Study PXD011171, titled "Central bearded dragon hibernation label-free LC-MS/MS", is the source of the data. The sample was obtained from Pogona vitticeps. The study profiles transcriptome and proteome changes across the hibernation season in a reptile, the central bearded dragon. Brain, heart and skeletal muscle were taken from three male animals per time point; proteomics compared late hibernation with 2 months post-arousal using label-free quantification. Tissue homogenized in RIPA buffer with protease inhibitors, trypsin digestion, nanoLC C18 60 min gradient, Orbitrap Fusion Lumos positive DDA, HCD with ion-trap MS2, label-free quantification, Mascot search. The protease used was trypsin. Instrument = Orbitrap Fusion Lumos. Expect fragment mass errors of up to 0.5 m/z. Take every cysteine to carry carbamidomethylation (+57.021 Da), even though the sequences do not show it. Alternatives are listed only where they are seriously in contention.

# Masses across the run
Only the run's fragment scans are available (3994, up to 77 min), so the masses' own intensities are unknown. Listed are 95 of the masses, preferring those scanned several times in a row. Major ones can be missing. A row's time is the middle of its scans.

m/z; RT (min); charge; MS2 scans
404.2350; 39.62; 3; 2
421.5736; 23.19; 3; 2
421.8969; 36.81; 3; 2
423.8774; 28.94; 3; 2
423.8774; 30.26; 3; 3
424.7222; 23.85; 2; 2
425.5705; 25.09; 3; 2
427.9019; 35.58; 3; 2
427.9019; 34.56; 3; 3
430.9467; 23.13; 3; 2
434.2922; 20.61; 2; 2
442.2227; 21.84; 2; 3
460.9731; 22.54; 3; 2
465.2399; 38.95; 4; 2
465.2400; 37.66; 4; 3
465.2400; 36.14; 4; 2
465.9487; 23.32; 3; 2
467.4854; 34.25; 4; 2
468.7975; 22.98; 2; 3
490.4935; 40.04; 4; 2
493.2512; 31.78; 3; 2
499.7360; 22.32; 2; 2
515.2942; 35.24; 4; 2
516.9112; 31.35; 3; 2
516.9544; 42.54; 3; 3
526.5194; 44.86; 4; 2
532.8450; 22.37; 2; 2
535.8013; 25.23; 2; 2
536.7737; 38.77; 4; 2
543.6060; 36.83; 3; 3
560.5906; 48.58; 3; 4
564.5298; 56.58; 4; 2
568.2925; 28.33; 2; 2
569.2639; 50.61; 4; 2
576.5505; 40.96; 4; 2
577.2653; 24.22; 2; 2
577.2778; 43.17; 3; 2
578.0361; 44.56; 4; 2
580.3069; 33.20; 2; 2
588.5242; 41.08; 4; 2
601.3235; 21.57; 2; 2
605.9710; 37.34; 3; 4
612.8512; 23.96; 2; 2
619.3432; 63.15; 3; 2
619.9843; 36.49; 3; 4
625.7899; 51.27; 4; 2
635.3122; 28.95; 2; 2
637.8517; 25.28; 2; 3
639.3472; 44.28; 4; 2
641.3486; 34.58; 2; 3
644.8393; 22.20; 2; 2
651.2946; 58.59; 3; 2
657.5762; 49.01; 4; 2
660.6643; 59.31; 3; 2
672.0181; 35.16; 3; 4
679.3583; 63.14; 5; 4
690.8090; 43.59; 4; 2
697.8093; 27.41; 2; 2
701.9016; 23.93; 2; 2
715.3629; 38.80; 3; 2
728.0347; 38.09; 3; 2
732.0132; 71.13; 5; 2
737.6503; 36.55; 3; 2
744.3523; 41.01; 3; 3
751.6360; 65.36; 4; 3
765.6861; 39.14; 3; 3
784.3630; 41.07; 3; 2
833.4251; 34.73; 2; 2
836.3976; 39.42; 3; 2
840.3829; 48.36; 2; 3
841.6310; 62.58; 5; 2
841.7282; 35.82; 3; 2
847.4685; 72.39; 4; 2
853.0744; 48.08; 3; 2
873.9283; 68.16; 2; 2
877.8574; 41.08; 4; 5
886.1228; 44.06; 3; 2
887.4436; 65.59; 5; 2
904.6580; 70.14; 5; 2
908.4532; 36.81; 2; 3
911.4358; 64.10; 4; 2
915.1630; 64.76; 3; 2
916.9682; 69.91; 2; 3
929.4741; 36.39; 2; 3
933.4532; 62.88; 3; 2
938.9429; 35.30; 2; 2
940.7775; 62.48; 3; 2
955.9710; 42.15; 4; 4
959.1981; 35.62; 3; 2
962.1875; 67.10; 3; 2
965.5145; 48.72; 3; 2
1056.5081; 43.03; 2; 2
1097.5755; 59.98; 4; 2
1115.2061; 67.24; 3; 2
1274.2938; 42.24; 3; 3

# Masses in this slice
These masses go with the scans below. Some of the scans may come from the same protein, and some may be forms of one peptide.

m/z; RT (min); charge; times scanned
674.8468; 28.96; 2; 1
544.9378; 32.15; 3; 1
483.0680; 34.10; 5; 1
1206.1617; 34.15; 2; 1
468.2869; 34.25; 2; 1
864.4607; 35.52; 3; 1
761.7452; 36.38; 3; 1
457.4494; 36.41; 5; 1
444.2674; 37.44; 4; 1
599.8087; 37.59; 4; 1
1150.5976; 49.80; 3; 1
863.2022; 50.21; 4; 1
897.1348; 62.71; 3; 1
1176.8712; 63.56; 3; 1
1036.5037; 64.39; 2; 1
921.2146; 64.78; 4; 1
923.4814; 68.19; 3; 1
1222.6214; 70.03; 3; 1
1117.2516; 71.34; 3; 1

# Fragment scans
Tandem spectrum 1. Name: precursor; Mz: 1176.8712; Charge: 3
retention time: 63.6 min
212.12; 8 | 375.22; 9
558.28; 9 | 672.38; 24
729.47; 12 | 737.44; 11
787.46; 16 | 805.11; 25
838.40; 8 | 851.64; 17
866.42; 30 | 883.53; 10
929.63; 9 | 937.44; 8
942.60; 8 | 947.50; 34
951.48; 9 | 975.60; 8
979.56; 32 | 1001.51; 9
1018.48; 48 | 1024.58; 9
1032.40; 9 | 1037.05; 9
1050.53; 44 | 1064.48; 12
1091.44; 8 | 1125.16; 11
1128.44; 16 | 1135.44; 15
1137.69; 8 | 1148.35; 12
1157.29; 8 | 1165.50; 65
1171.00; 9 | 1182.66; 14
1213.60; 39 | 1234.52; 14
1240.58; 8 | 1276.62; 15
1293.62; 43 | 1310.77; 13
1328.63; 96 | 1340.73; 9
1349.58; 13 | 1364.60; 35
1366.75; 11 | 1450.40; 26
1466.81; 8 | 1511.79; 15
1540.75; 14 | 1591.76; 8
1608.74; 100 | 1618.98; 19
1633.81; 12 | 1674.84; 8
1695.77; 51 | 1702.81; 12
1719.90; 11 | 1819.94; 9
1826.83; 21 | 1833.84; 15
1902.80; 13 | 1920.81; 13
Candidate: SIAEQAHELAYDPNYMSPFAQFACDNGLNVR (secure)
Marked peaks:
mz,ion
558.28,y5+
672.38,y6+
737.44,b7+
787.46,y7+
805.11,y14++
838.40,a8+
866.42,b8+
947.50,y8+
951.48,a9+
979.56,b9+
1018.48,y9+
1050.53,b10+
1165.50,y10+
1171.00,p-H2O+++
1182.66,b21++
1213.60,b11+
1276.62,y11-NH3+
1293.62,y11+
1328.63,b12+
1364.60,y12+
1511.79,y13+
1591.76,y14-NH3+
1608.74,y14+
1674.84,a15+
1695.77,y15+
1702.81,b15+
1826.83,y16+
1833.84,b16+
1902.80,b17-H2O+
1920.81,b17+

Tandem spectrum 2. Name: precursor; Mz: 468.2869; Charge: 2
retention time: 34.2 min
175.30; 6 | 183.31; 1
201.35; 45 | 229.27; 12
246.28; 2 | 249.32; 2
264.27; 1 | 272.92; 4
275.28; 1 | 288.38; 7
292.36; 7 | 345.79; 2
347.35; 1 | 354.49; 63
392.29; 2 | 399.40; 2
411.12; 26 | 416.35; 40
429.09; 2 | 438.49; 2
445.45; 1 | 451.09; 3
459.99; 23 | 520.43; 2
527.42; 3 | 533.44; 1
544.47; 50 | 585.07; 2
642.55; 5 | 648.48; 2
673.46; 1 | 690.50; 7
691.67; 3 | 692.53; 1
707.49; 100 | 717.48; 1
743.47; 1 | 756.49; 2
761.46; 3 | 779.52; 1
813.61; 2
Candidate: EVYKKLR (secure)
Marked peaks:
mz,ion
175.30,y1+
201.35,a2+
229.27,b2+
272.92,y4++
288.38,y2+
354.49,y5++
399.40,y3-NH3+
416.35,y3+
527.42,y4-NH3+
544.47,y4+
648.48,b5+
690.50,y5-NH3+
691.67,y5-NH3+ isotope
707.49,y5+
761.46,b6+

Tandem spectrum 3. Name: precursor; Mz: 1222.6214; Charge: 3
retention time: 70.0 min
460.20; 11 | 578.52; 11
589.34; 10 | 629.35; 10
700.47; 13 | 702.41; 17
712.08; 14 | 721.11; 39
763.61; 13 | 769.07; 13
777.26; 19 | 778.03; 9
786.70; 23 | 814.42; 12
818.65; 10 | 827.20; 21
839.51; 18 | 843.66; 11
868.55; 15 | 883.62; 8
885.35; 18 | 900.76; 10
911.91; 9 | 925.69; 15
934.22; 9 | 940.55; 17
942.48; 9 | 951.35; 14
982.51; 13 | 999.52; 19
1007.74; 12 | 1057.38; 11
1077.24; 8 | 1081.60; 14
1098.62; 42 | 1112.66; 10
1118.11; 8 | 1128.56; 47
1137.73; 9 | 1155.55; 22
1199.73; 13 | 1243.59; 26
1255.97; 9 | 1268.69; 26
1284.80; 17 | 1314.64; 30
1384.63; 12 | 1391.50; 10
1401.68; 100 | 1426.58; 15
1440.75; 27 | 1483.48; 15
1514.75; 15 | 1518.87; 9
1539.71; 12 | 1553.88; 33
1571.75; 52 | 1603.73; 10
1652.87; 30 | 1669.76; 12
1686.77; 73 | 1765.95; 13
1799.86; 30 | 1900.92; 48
Candidate: LSDGGKAANANVGIGDIVLTIDGISADGMTHLEAQNK (secure)
Marked peaks:
mz,ion
460.20,y4+
578.52,b13++
589.34,y5+
629.35,b7+
700.47,b8+
702.41,y6+
721.11,b16++
786.70,y15++
814.42,b9+
827.20,b18++
839.51,y7+
883.62,b19++
885.35,b10+
900.76,y17++
934.22,b20++
940.55,y8+
982.51,b11-NH3+
999.52,b11+
1007.74,y19++
1057.38,y20++
1081.60,b12-NH3+
1098.62,b12+
1128.56,y10+
1155.55,b13+
1199.73,y23++
1243.59,y11+
1268.69,b14+
1284.80,y25++
1314.64,y12+
1384.63,y13-NH3+
1391.50,y27++
1401.68,y13+
1440.75,b16+
1514.75,y14+
1539.71,b32++
1553.88,b17+
1571.75,y15+
1603.73,b33++
1652.87,b18+
1669.76,y16-NH3+
1686.77,y16+
1765.95,b19+
1799.86,y17+
1900.92,y18+

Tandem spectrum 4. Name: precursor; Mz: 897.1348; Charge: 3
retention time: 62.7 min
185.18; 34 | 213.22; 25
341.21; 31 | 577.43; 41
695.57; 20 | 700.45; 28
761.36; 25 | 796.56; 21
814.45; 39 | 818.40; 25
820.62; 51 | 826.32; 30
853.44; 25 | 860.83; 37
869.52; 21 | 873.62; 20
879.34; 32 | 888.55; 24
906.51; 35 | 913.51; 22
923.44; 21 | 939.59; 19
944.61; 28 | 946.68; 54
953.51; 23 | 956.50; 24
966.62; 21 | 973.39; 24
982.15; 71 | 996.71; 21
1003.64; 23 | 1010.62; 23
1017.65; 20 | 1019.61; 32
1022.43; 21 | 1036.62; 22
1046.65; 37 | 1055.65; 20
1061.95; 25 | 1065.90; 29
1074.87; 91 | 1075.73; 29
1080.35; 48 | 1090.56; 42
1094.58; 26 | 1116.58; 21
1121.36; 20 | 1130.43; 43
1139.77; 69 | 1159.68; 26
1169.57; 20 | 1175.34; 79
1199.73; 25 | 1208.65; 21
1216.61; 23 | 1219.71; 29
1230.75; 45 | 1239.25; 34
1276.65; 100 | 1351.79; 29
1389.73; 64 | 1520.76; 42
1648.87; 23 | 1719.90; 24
Candidate: IVQAEGEATAAQMIGEALSKNPGYIK (secure)
Marked peaks:
mz,ion
185.18,a2+
213.22,b2+
341.21,b3+
577.43,y5+
695.57,y13++
761.36,y14++
860.83,y16++
888.55,y8-H2O+
906.51,y8+
946.68,y18++
953.51,b10-NH3+
982.15,y19++
1019.61,y9+
1046.65,y20++
1074.87,y21++
1090.56,y10+
1139.77,y22++
1169.57,b12+
1175.34,y23++
1219.71,y11+
1239.25,y24++
1276.65,y12+
1389.73,y13+
1520.76,y14+
1648.87,y15+
1719.90,y16+

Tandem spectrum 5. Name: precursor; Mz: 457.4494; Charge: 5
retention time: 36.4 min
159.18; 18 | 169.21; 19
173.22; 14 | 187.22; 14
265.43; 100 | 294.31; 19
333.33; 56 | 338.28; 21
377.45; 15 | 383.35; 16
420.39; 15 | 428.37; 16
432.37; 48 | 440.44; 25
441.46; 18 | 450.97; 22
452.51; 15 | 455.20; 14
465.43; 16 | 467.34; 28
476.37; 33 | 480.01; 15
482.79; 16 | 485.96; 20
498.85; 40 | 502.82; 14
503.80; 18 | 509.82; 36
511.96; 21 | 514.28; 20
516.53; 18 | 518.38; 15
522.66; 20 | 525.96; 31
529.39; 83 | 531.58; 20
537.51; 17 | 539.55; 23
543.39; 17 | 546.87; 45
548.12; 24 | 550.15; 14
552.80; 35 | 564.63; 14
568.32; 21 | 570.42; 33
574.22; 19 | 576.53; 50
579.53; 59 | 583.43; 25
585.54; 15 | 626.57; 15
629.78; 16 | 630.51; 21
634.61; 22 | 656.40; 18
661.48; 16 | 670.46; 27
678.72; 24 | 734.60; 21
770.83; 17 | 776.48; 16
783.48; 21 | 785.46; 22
Candidate: SLHETSKPAVDSSKTSVPVSVK (secure)
Marked peaks:
mz,ion
173.22,a2+
265.43,y5++
333.33,y3+
338.28,b3+
432.37,y4+
467.34,b4+
476.37,b9++
525.96,b10++
529.39,y5+
552.80,b16+++
568.32,b5+
583.43,b11++
670.46,b13++
734.60,b14++
783.48,b7+

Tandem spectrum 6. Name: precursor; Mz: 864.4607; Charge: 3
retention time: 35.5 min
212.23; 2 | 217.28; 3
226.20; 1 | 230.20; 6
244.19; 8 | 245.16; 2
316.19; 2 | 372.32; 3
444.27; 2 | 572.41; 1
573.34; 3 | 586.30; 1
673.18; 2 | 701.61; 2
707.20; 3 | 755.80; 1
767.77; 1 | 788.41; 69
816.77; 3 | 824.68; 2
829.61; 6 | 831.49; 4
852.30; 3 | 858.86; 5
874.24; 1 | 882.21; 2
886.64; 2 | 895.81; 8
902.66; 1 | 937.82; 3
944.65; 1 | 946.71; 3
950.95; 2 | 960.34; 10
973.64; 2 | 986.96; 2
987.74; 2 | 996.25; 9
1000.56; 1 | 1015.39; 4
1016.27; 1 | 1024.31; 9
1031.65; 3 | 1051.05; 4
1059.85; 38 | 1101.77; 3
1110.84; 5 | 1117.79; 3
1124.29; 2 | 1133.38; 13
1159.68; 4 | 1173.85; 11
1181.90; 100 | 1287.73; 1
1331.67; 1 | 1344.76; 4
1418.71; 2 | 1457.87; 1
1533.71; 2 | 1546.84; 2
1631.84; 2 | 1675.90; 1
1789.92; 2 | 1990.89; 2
Candidate: TKPFAQESASSLGKQSDKETVKPK (secure)
Marked peaks:
mz,ion
212.23,b2-H2O+
230.20,b2+
244.19,y2+
372.32,y3+
572.41,y5+
673.18,y12++
788.41,y22+++
816.77,y15++
829.61,y7+
852.30,y16++
895.81,y17++
960.34,y18++
1024.31,y19++
1031.65,y9+
1059.85,y20++
1101.77,b21-H2O++
1110.84,b21++
1133.38,y21++
1159.68,y10+
1181.90,y22++
1344.76,y12+
1457.87,y13+
1631.84,y15+
1789.92,y17+

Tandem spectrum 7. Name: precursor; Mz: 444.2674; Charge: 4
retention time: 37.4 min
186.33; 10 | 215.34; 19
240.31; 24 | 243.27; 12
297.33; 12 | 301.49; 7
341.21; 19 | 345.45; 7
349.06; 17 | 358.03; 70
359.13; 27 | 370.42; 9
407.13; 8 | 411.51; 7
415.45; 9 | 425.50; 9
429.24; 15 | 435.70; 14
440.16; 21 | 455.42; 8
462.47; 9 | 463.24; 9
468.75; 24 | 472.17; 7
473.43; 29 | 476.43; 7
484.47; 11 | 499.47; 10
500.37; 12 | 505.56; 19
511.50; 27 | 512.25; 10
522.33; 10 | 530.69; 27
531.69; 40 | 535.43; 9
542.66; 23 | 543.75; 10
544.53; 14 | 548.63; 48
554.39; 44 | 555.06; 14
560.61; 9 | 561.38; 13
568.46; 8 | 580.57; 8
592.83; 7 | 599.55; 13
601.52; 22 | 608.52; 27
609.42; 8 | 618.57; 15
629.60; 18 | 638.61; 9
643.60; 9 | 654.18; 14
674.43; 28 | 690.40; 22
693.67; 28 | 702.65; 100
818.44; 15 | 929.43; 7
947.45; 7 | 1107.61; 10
Candidate: not identified

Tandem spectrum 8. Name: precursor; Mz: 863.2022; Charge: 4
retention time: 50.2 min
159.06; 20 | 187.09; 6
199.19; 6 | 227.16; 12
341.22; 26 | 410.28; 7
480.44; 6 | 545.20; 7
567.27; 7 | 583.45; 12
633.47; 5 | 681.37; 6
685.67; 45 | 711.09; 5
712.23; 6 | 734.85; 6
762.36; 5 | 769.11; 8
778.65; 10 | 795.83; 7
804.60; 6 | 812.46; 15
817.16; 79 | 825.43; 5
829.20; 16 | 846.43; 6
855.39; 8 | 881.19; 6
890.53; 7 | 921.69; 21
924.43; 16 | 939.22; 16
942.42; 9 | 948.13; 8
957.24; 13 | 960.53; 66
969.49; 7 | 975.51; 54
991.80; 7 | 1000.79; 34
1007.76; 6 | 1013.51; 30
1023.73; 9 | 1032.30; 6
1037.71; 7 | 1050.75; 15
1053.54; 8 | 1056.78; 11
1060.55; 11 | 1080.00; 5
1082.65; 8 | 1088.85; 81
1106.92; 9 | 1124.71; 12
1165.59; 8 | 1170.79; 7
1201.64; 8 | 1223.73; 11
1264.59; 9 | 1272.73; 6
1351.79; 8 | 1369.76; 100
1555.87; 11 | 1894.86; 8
Candidate: SVPENPENGADKLVSANATSVPAIKPTGPQYAVK (secure)
Marked peaks:
mz,ion
159.06,a2+ or y3++
187.09,b2+
480.44,y4+
685.67,y13++
734.85,y14++
762.36,y7+
778.65,y15++
829.20,y16++
846.43,y8-NH3+
921.69,y18++
924.43,b9+
939.22,b19-H2O++
942.42,y9-H2O+ or b29-H2O+++
957.24,y19++
960.53,y9+
975.51,y29+++
1000.79,y20++
1013.51,y30+++
1106.92,y22++
1170.79,y23++
1201.64,y11+
1272.73,y12+
1369.76,y13+
1555.87,y15+
1894.86,b19+

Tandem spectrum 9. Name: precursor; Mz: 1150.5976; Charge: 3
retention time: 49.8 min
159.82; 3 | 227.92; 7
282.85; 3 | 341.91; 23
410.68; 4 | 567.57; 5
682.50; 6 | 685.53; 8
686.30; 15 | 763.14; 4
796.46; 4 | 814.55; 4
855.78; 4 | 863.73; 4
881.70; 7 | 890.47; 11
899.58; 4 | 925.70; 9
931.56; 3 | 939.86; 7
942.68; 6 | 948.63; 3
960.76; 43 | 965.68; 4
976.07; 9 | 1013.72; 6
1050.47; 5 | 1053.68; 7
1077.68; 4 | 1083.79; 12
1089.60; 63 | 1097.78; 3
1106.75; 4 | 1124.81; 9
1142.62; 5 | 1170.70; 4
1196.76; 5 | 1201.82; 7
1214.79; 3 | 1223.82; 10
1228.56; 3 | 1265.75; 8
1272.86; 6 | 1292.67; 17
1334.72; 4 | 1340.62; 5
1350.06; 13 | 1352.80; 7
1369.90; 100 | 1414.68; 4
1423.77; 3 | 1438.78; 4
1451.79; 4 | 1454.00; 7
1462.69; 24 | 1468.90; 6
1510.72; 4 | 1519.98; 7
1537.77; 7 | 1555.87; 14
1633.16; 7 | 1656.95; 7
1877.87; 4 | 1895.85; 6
The same neutral mass as scan 8, in a different charge state and at about the same time. Recurring here: scan 8's y9+, y11+, y12+, y13+, y13++, y15+, y22++ and y23++.
Candidate: SVPENPENGADKLVSANATSVPAIKPTGPQYAVK (probable)
Marked peaks:
mz,ion
685.53,y13++
960.76,y9+
1089.60,b22++
1097.78,y22-H2O++
1106.75,y22++
1124.81,b23++
1170.70,y23++
1201.82,y11+
1272.86,y12+
1292.67,y26++
1334.72,b13-NH3+
1352.80,y13-NH3+
1369.90,y13+
1451.79,y14-NH3+
1462.69,y29++
1468.90,y14+
1537.77,b15+
1555.87,y15+
1656.95,y16+
1877.87,b19-NH3+

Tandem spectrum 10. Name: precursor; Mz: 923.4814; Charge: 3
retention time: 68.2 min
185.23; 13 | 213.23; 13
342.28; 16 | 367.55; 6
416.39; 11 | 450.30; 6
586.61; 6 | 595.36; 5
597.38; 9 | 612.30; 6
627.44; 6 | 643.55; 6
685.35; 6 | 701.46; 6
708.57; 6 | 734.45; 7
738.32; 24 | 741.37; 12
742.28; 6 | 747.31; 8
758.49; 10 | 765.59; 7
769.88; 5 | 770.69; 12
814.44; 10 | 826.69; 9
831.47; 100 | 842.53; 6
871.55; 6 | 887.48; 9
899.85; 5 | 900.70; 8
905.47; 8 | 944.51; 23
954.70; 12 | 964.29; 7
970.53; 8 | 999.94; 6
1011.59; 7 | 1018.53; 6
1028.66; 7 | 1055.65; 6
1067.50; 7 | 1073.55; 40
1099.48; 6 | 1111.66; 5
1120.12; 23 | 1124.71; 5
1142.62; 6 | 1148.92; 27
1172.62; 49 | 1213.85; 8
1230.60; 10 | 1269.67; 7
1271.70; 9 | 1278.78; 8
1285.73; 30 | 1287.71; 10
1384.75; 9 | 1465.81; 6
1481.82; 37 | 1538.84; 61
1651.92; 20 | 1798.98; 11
Candidate: LVEMGPSGAQFLGPVIVEIPHFGSMR (secure)
Marked peaks:
mz,ion
185.23,a2+
213.23,b2+
342.28,b3+
416.39,y7++
450.30,y4+
597.38,y5+
627.44,b6+
643.55,y11++
734.45,y6+
741.37,y13++ or y21-H2O+++
747.31,y21+++
769.88,y14++
814.44,y7-NH3+ or a9+
826.69,y15++
831.47,y7+
842.53,b9+
944.51,y8+
964.29,y17++
970.53,b10+
1055.65,y9-H2O+
1073.55,y9+
1099.48,b11-H2O+
1120.12,y21++
1148.92,y22++
1172.62,y10+
1230.60,b12+
1278.78,y24++
1285.73,y11+
1287.71,b13+
1384.75,y12+ or b14+
1465.81,b15-H2O+
1481.82,y13+
1538.84,y14+
1651.92,y15+
1798.98,y16+

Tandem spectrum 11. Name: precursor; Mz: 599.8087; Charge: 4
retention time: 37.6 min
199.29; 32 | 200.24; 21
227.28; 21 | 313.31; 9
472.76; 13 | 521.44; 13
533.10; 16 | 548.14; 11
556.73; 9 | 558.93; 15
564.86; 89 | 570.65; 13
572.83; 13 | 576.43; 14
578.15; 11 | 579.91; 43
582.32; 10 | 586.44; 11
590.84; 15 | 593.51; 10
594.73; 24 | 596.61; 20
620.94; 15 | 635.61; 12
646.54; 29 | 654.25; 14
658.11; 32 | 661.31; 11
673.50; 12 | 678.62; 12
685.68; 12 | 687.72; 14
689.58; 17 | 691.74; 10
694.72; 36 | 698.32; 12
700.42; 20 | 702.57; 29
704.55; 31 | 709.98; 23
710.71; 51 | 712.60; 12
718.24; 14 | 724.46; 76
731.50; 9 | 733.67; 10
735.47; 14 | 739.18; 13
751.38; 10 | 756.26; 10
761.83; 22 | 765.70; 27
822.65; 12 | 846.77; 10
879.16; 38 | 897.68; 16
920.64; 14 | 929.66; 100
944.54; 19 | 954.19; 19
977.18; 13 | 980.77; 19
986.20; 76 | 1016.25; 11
Candidate: ILAQITGTEHM[Oxidation]KEPEPDNTKK (probable)
Marked peaks:
mz,ion
199.29,a2+
227.28,b2+
521.44,b5-H2O+
533.10,b10++
593.51,y10++
658.11,y17+++ or y11-H2O++
702.57,y6+
724.46,y19+++
879.16,y15++
929.66,y16++
954.19,b17++
986.20,y17++

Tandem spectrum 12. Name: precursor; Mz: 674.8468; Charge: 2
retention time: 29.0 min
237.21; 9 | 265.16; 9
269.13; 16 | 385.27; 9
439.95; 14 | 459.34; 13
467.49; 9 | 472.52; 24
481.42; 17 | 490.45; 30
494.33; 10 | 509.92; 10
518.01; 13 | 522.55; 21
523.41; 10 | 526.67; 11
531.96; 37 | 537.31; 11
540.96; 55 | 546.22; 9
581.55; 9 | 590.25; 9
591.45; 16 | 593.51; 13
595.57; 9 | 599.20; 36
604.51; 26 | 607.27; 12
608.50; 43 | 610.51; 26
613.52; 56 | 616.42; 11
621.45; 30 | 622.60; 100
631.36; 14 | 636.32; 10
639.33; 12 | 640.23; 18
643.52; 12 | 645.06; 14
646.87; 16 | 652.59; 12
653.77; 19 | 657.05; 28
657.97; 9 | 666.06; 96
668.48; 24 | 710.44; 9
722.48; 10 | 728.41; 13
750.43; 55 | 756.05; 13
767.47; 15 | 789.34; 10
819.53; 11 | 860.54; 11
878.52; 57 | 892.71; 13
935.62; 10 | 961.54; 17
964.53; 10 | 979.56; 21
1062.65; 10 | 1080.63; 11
Candidate: EVRHVEKTTYS (secure)
Marked peaks:
mz,ion
269.13,y2+
385.27,b3+
490.45,b8++
494.33,a4+
540.96,b9++
599.20,y5+
610.51,y10++
621.45,b5+
622.60,b10++
666.06,p-H2O++
728.41,y6+
750.43,b6+
860.54,b7-H2O+
878.52,b7+
961.54,b8-H2O+
964.53,y8+
979.56,b8+
1062.65,b9-H2O+
1080.63,b9+

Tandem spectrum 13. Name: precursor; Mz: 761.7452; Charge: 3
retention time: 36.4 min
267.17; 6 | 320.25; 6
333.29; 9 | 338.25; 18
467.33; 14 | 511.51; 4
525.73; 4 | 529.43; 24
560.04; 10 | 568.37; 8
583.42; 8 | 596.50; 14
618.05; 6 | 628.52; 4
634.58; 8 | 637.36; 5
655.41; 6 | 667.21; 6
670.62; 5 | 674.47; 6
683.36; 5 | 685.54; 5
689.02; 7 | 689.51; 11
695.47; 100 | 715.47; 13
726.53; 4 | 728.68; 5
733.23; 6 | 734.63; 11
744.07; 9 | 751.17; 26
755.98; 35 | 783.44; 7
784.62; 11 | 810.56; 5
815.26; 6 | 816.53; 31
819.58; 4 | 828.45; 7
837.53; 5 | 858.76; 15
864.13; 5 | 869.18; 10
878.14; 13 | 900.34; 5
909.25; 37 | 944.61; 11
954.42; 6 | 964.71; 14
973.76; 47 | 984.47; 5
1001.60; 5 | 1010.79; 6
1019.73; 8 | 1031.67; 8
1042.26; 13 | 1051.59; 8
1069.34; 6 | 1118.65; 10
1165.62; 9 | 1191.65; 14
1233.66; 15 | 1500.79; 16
Same neutral mass as scan 5, at another charge and at about the same time. The peaks in common include that scan's b5+, b7+, b10++, b11++, b13++, b14++, y3+ and y5+.
Candidate: SLHETSKPAVDSSKTSVPVSVK (secure)
Marked peaks:
mz,ion
320.25,b3-H2O+
333.29,y3+
338.25,b3+
467.33,b4+
525.73,b10++
529.43,y5+
560.04,y11++
568.37,b5+
583.42,b11++
628.52,y6+
637.36,b6-H2O+
655.41,b6+
670.62,b13++
695.47,y20+++
715.47,y7+
734.63,b14++
751.17,y15++
755.98,p-H2O+++
783.44,b7+
815.26,y16++
816.53,y8+
819.58,b16-H2O++
828.45,b16++
858.76,y17++
869.18,b17-H2O++
878.14,b17++
909.25,y18++
944.61,y9+
964.71,y19-H2O++
973.76,y19++
1019.73,b20++
1031.67,y10+
1042.26,y20++
1069.34,b21++
1118.65,y11+
1165.62,b11+
1233.66,y12+
1500.79,y15+

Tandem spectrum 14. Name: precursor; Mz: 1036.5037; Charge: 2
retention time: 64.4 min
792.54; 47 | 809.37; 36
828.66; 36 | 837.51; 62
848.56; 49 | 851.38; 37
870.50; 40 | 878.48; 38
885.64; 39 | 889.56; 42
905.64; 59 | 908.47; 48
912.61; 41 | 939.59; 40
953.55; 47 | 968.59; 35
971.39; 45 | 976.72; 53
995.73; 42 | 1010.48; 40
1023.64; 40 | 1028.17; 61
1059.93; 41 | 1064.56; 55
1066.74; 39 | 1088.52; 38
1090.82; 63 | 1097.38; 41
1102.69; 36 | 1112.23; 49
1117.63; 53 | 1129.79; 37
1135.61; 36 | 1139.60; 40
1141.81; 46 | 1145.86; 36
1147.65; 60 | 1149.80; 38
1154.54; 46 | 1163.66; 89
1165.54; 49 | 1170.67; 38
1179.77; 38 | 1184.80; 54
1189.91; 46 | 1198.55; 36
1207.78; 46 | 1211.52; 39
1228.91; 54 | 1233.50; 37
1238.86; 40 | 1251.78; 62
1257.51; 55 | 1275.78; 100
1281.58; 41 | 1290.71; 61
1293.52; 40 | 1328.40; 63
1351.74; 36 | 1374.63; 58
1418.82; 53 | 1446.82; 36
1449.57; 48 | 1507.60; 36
Candidate: SFGENYVQELLEKASDSR (favoured)
Marked peaks:
mz,ion
792.54,y7+
905.64,y8+
1147.65,y10+
1275.78,y11+
1374.63,y12+

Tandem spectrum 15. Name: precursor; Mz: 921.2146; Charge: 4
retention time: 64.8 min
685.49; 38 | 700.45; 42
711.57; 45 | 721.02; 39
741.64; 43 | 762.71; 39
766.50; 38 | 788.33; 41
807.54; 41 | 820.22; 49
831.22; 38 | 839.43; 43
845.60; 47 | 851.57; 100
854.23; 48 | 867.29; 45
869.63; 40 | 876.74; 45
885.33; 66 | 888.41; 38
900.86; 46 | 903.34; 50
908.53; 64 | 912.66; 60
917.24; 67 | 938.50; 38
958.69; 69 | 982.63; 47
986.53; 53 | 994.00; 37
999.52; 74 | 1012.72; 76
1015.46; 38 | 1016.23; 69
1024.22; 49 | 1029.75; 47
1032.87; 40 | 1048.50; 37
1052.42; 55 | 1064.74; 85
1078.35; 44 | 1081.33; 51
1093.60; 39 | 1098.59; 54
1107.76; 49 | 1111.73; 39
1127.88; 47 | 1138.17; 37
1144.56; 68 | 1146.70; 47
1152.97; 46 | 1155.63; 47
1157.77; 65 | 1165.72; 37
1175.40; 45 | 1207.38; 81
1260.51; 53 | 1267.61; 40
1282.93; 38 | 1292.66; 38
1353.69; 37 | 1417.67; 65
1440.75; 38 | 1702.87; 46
Relative to scan 3, this peptide measures about 15.99 Da heavier. Shared peaks include scan 3's b8+, b11+, b12+, b13+, b16+, b16++ and y7+. Moved by the same mass, divided by the ion's charge: that scan's y10+ to 1144.56, y13+ to 1417.67, y16+ to 1702.87, y19++ to 1015.46, y25++ to 1292.66.
Candidate: LSDGGKAANANVGIGDIVLTIDGISADGM[Oxidation]THLEAQNK (probable)
Marked peaks:
mz,ion
700.45,b8+
721.02,b16++
839.43,y7+
999.52,b11+
1015.46,y19++
1098.59,b12+
1144.56,y10+
1155.63,b13+
1292.66,y25++
1417.67,y13+
1440.75,b16+
1702.87,y16+

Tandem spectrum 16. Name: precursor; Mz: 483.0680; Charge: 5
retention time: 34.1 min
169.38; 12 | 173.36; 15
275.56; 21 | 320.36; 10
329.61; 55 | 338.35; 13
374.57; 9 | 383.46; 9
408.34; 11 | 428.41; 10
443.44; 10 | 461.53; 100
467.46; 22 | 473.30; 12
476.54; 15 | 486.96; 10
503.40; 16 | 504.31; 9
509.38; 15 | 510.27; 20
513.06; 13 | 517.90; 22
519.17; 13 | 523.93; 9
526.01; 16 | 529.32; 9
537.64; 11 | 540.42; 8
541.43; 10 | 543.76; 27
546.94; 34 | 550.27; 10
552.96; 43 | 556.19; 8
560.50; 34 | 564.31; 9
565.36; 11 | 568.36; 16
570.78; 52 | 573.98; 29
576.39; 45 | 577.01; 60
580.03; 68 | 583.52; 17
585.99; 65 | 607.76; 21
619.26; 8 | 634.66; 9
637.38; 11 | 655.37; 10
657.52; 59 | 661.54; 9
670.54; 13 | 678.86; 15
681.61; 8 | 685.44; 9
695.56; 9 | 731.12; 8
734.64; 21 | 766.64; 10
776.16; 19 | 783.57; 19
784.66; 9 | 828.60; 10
Compared with scan 13, the neutral mass is about 128.09 Da heavier. The peaks in common include that scan's b5+, b6+, b7+, b10++, b11++, b13++, b14++ and b16++. Moved by the same mass: scan 13's y3+ to 461.53 (y4+ here), y5+ to 657.52 (y6+ here).
Candidate: SLHETSKPAVDSSKTSVPVSVKK (secure)
Marked peaks:
mz,ion
173.36,a2+
320.36,b3-H2O+
329.61,y6++
338.35,b3+
374.57,y3+
443.44,y4-H2O+
461.53,y4+
467.46,b4+
476.54,b9++
526.01,b10++
552.96,b16+++
560.50,y5+
568.36,b5+
583.52,b11++
585.99,b17+++
655.37,b6+
657.52,y6+
670.54,b13++
681.61,y13++
731.12,y14++
734.64,b14++
766.64,y15++ or b7-NH3+
783.57,b7+
784.66,b7+ isotope
828.60,b16++

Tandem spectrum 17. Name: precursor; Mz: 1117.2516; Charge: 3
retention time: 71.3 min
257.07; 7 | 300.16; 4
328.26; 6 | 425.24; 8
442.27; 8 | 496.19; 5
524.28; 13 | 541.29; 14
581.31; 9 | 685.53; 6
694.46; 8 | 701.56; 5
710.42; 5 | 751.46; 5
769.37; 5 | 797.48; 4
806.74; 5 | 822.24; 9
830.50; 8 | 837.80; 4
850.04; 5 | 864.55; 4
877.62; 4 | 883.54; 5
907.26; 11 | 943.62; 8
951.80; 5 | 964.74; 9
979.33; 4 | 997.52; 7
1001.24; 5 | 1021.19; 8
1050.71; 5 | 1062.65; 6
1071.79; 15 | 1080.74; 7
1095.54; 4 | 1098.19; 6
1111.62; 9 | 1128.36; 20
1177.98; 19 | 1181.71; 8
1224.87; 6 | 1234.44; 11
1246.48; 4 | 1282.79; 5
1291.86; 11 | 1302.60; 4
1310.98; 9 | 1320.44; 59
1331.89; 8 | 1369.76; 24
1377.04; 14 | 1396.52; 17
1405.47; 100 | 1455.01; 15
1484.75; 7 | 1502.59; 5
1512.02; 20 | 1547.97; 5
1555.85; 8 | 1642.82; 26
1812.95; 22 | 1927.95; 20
Candidate: AANANVGIGDIVLTIDGISADGMTHLEAQNKIK (secure)
Marked peaks:
mz,ion
257.07,b3+
328.26,b4+
425.24,b5-NH3+
442.27,b5+
524.28,b6-NH3+
541.29,b6+
581.31,b7-NH3+
685.53,y12++
694.46,b8-NH3+
701.56,y6+
751.46,b9-NH3+
822.24,y15++
830.50,y7+
883.54,b10+
907.26,y17++
943.62,y8+
964.74,y18++
1021.19,y19++
1071.79,y20++
1080.74,y9+
1095.54,b12+
1111.62,p-H2O+++
1128.36,y21++
1177.98,y22++
1181.71,y10+
1234.44,y23++
1282.79,y24-H2O++
1291.86,y24++
1320.44,y25++
1369.76,y12+
1377.04,y26++
1396.52,y27-H2O++
1405.47,y27++
1455.01,y28++
1484.75,y13+
1512.02,y29++
1555.85,y14+
1642.82,y15+
1812.95,y17+
1927.95,y18+

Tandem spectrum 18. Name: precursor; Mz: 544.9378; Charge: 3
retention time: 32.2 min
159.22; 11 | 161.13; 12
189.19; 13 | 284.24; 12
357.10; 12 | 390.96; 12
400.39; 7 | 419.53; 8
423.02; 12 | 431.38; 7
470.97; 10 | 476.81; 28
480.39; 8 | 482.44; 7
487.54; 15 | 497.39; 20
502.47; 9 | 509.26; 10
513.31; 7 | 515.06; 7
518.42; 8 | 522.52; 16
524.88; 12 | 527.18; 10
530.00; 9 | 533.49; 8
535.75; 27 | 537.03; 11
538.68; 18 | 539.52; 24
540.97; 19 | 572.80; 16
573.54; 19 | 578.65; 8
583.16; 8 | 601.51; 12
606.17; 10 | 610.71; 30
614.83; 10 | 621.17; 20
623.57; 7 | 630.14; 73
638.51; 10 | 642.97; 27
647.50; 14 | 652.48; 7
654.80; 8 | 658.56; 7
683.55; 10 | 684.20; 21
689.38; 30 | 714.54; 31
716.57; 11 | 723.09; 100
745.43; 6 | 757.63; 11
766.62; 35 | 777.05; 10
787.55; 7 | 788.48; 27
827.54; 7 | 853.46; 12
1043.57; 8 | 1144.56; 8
Candidate: TSWNTSEDSKPRPK (secure)
Marked peaks:
mz,ion
159.22,W immonium
161.13,a2+
189.19,b2+
357.10,b3-H2O+ or y6++
400.39,y3+
480.39,y4-NH3+
482.44,y12+++
497.39,y4+
513.31,y9-H2O++
522.52,y9++
572.80,y10++
630.14,y11++
723.09,y12++
766.62,y13++
827.54,y7+
1043.57,y9+
1144.56,y10+

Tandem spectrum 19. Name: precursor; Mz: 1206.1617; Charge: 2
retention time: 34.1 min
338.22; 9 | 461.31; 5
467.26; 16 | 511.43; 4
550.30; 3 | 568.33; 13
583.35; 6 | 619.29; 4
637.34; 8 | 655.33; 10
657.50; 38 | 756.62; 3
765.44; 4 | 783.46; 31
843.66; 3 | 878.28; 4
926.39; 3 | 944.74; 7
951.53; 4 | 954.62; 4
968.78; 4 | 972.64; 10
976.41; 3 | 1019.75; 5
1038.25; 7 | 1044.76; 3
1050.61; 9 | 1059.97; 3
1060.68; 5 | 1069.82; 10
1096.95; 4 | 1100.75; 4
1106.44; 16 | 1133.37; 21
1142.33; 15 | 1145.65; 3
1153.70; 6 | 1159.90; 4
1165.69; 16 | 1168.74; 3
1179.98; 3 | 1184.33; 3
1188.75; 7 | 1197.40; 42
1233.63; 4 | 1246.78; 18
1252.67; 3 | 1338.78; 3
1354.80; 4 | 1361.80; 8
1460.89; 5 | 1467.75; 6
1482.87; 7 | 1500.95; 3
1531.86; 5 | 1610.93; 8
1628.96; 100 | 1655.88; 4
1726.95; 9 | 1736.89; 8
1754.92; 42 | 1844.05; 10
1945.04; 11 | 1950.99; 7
The same neutral mass as scan 16, at another charge and at about the same time. Recurring here: that scan's b3+, b4+, b5+, b6+, b7+, b11++, y4+ and y6+.
Candidate: SLHETSKPAVDSSKTSVPVSVKK (secure)
Marked peaks:
mz,ion
338.22,b3+
461.31,y4+
467.26,b4+
550.30,b5-H2O+
568.33,b5+
583.35,b11++
637.34,b6-H2O+
655.33,b6+
657.50,y6+
756.62,y7+
765.44,b7-H2O+
783.46,b7+
843.66,y8+
944.74,y9+
951.53,b9+
1050.61,b10+
1106.44,y21++
1133.37,b22++
1153.70,y22-H2O++
1165.69,b11+
1197.40,p-H2O++
1246.78,y12+
1252.67,b12+
1361.80,y13+
1460.89,y14+
1467.75,b14+
1531.86,y15+
1610.93,y16-H2O+
1628.96,y16+
1655.88,b16+
1726.95,a17+
1736.89,b17-H2O+
1754.92,b17+
1844.05,y18+
1945.04,y19+
1950.99,b19+

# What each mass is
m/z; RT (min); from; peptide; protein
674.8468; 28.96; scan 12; EVRHVEKTTYS; ANK3
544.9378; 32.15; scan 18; TSWNTSEDSKPRPK; ANK3
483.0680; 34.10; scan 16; SLHETSKPAVDSSKTSVPVSVKK; ANK3
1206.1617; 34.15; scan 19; SLHETSKPAVDSSKTSVPVSVKK; ANK3
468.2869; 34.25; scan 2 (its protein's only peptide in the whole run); EVYKKLR; PIDD1 (rests on one peptide)
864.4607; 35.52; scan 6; TKPFAQESASSLGKQSDKETVKPK; ANK3
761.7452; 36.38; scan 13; SLHETSKPAVDSSKTSVPVSVK; ANK3
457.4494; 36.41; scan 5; SLHETSKPAVDSSKTSVPVSVK; ANK3
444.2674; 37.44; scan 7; unknown; -
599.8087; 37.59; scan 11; ILAQITGTEHM[Oxidation]KEPEPDNTKK; PDLIM5
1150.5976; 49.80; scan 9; SVPENPENGADKLVSANATSVPAIKPTGPQYAVK; PDLIM5
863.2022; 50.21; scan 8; SVPENPENGADKLVSANATSVPAIKPTGPQYAVK; PDLIM5
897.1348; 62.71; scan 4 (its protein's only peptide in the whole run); IVQAEGEATAAQMIGEALSKNPGYIK; PHB2 (rests on one peptide)
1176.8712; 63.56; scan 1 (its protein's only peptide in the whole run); SIAEQAHELAYDPNYMSPFAQFACDNGLNVR; PPTC7 (rests on one peptide)
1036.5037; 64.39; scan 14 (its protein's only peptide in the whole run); SFGENYVQELLEKASDSR (uncertain); PLPBP, if the peptide is right (rests on one peptide)
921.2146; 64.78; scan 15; LSDGGKAANANVGIGDIVLTIDGISADGM[Oxidation]THLEAQNK; PDLIM5
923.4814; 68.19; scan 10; LVEMGPSGAQFLGPVIVEIPHFGSMR; ANK3
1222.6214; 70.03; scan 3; LSDGGKAANANVGIGDIVLTIDGISADGMTHLEAQNK; PDLIM5
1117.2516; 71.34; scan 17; AANANVGIGDIVLTIDGISADGMTHLEAQNKIK; PDLIM5

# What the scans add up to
- Scans 3, 8, 9, 11, 15 and 17: 4 peptides of PDZ and LIM domain protein 5 isoform X1 (PDLIM5, A0ABM5GK33). These scans cover residues 33-71, 303-323 and 629-662 of its 899 residues.
- Scans 5, 6, 10, 12, 13, 16, 18 and 19: 6 peptides of Ankyrin-3 isoform X1 (ANK3, A0ABM5G0R0). These scans cover residues 1047-1072, 4240-4263, 4283-4319 and 4427-4437 of its 4437 residues.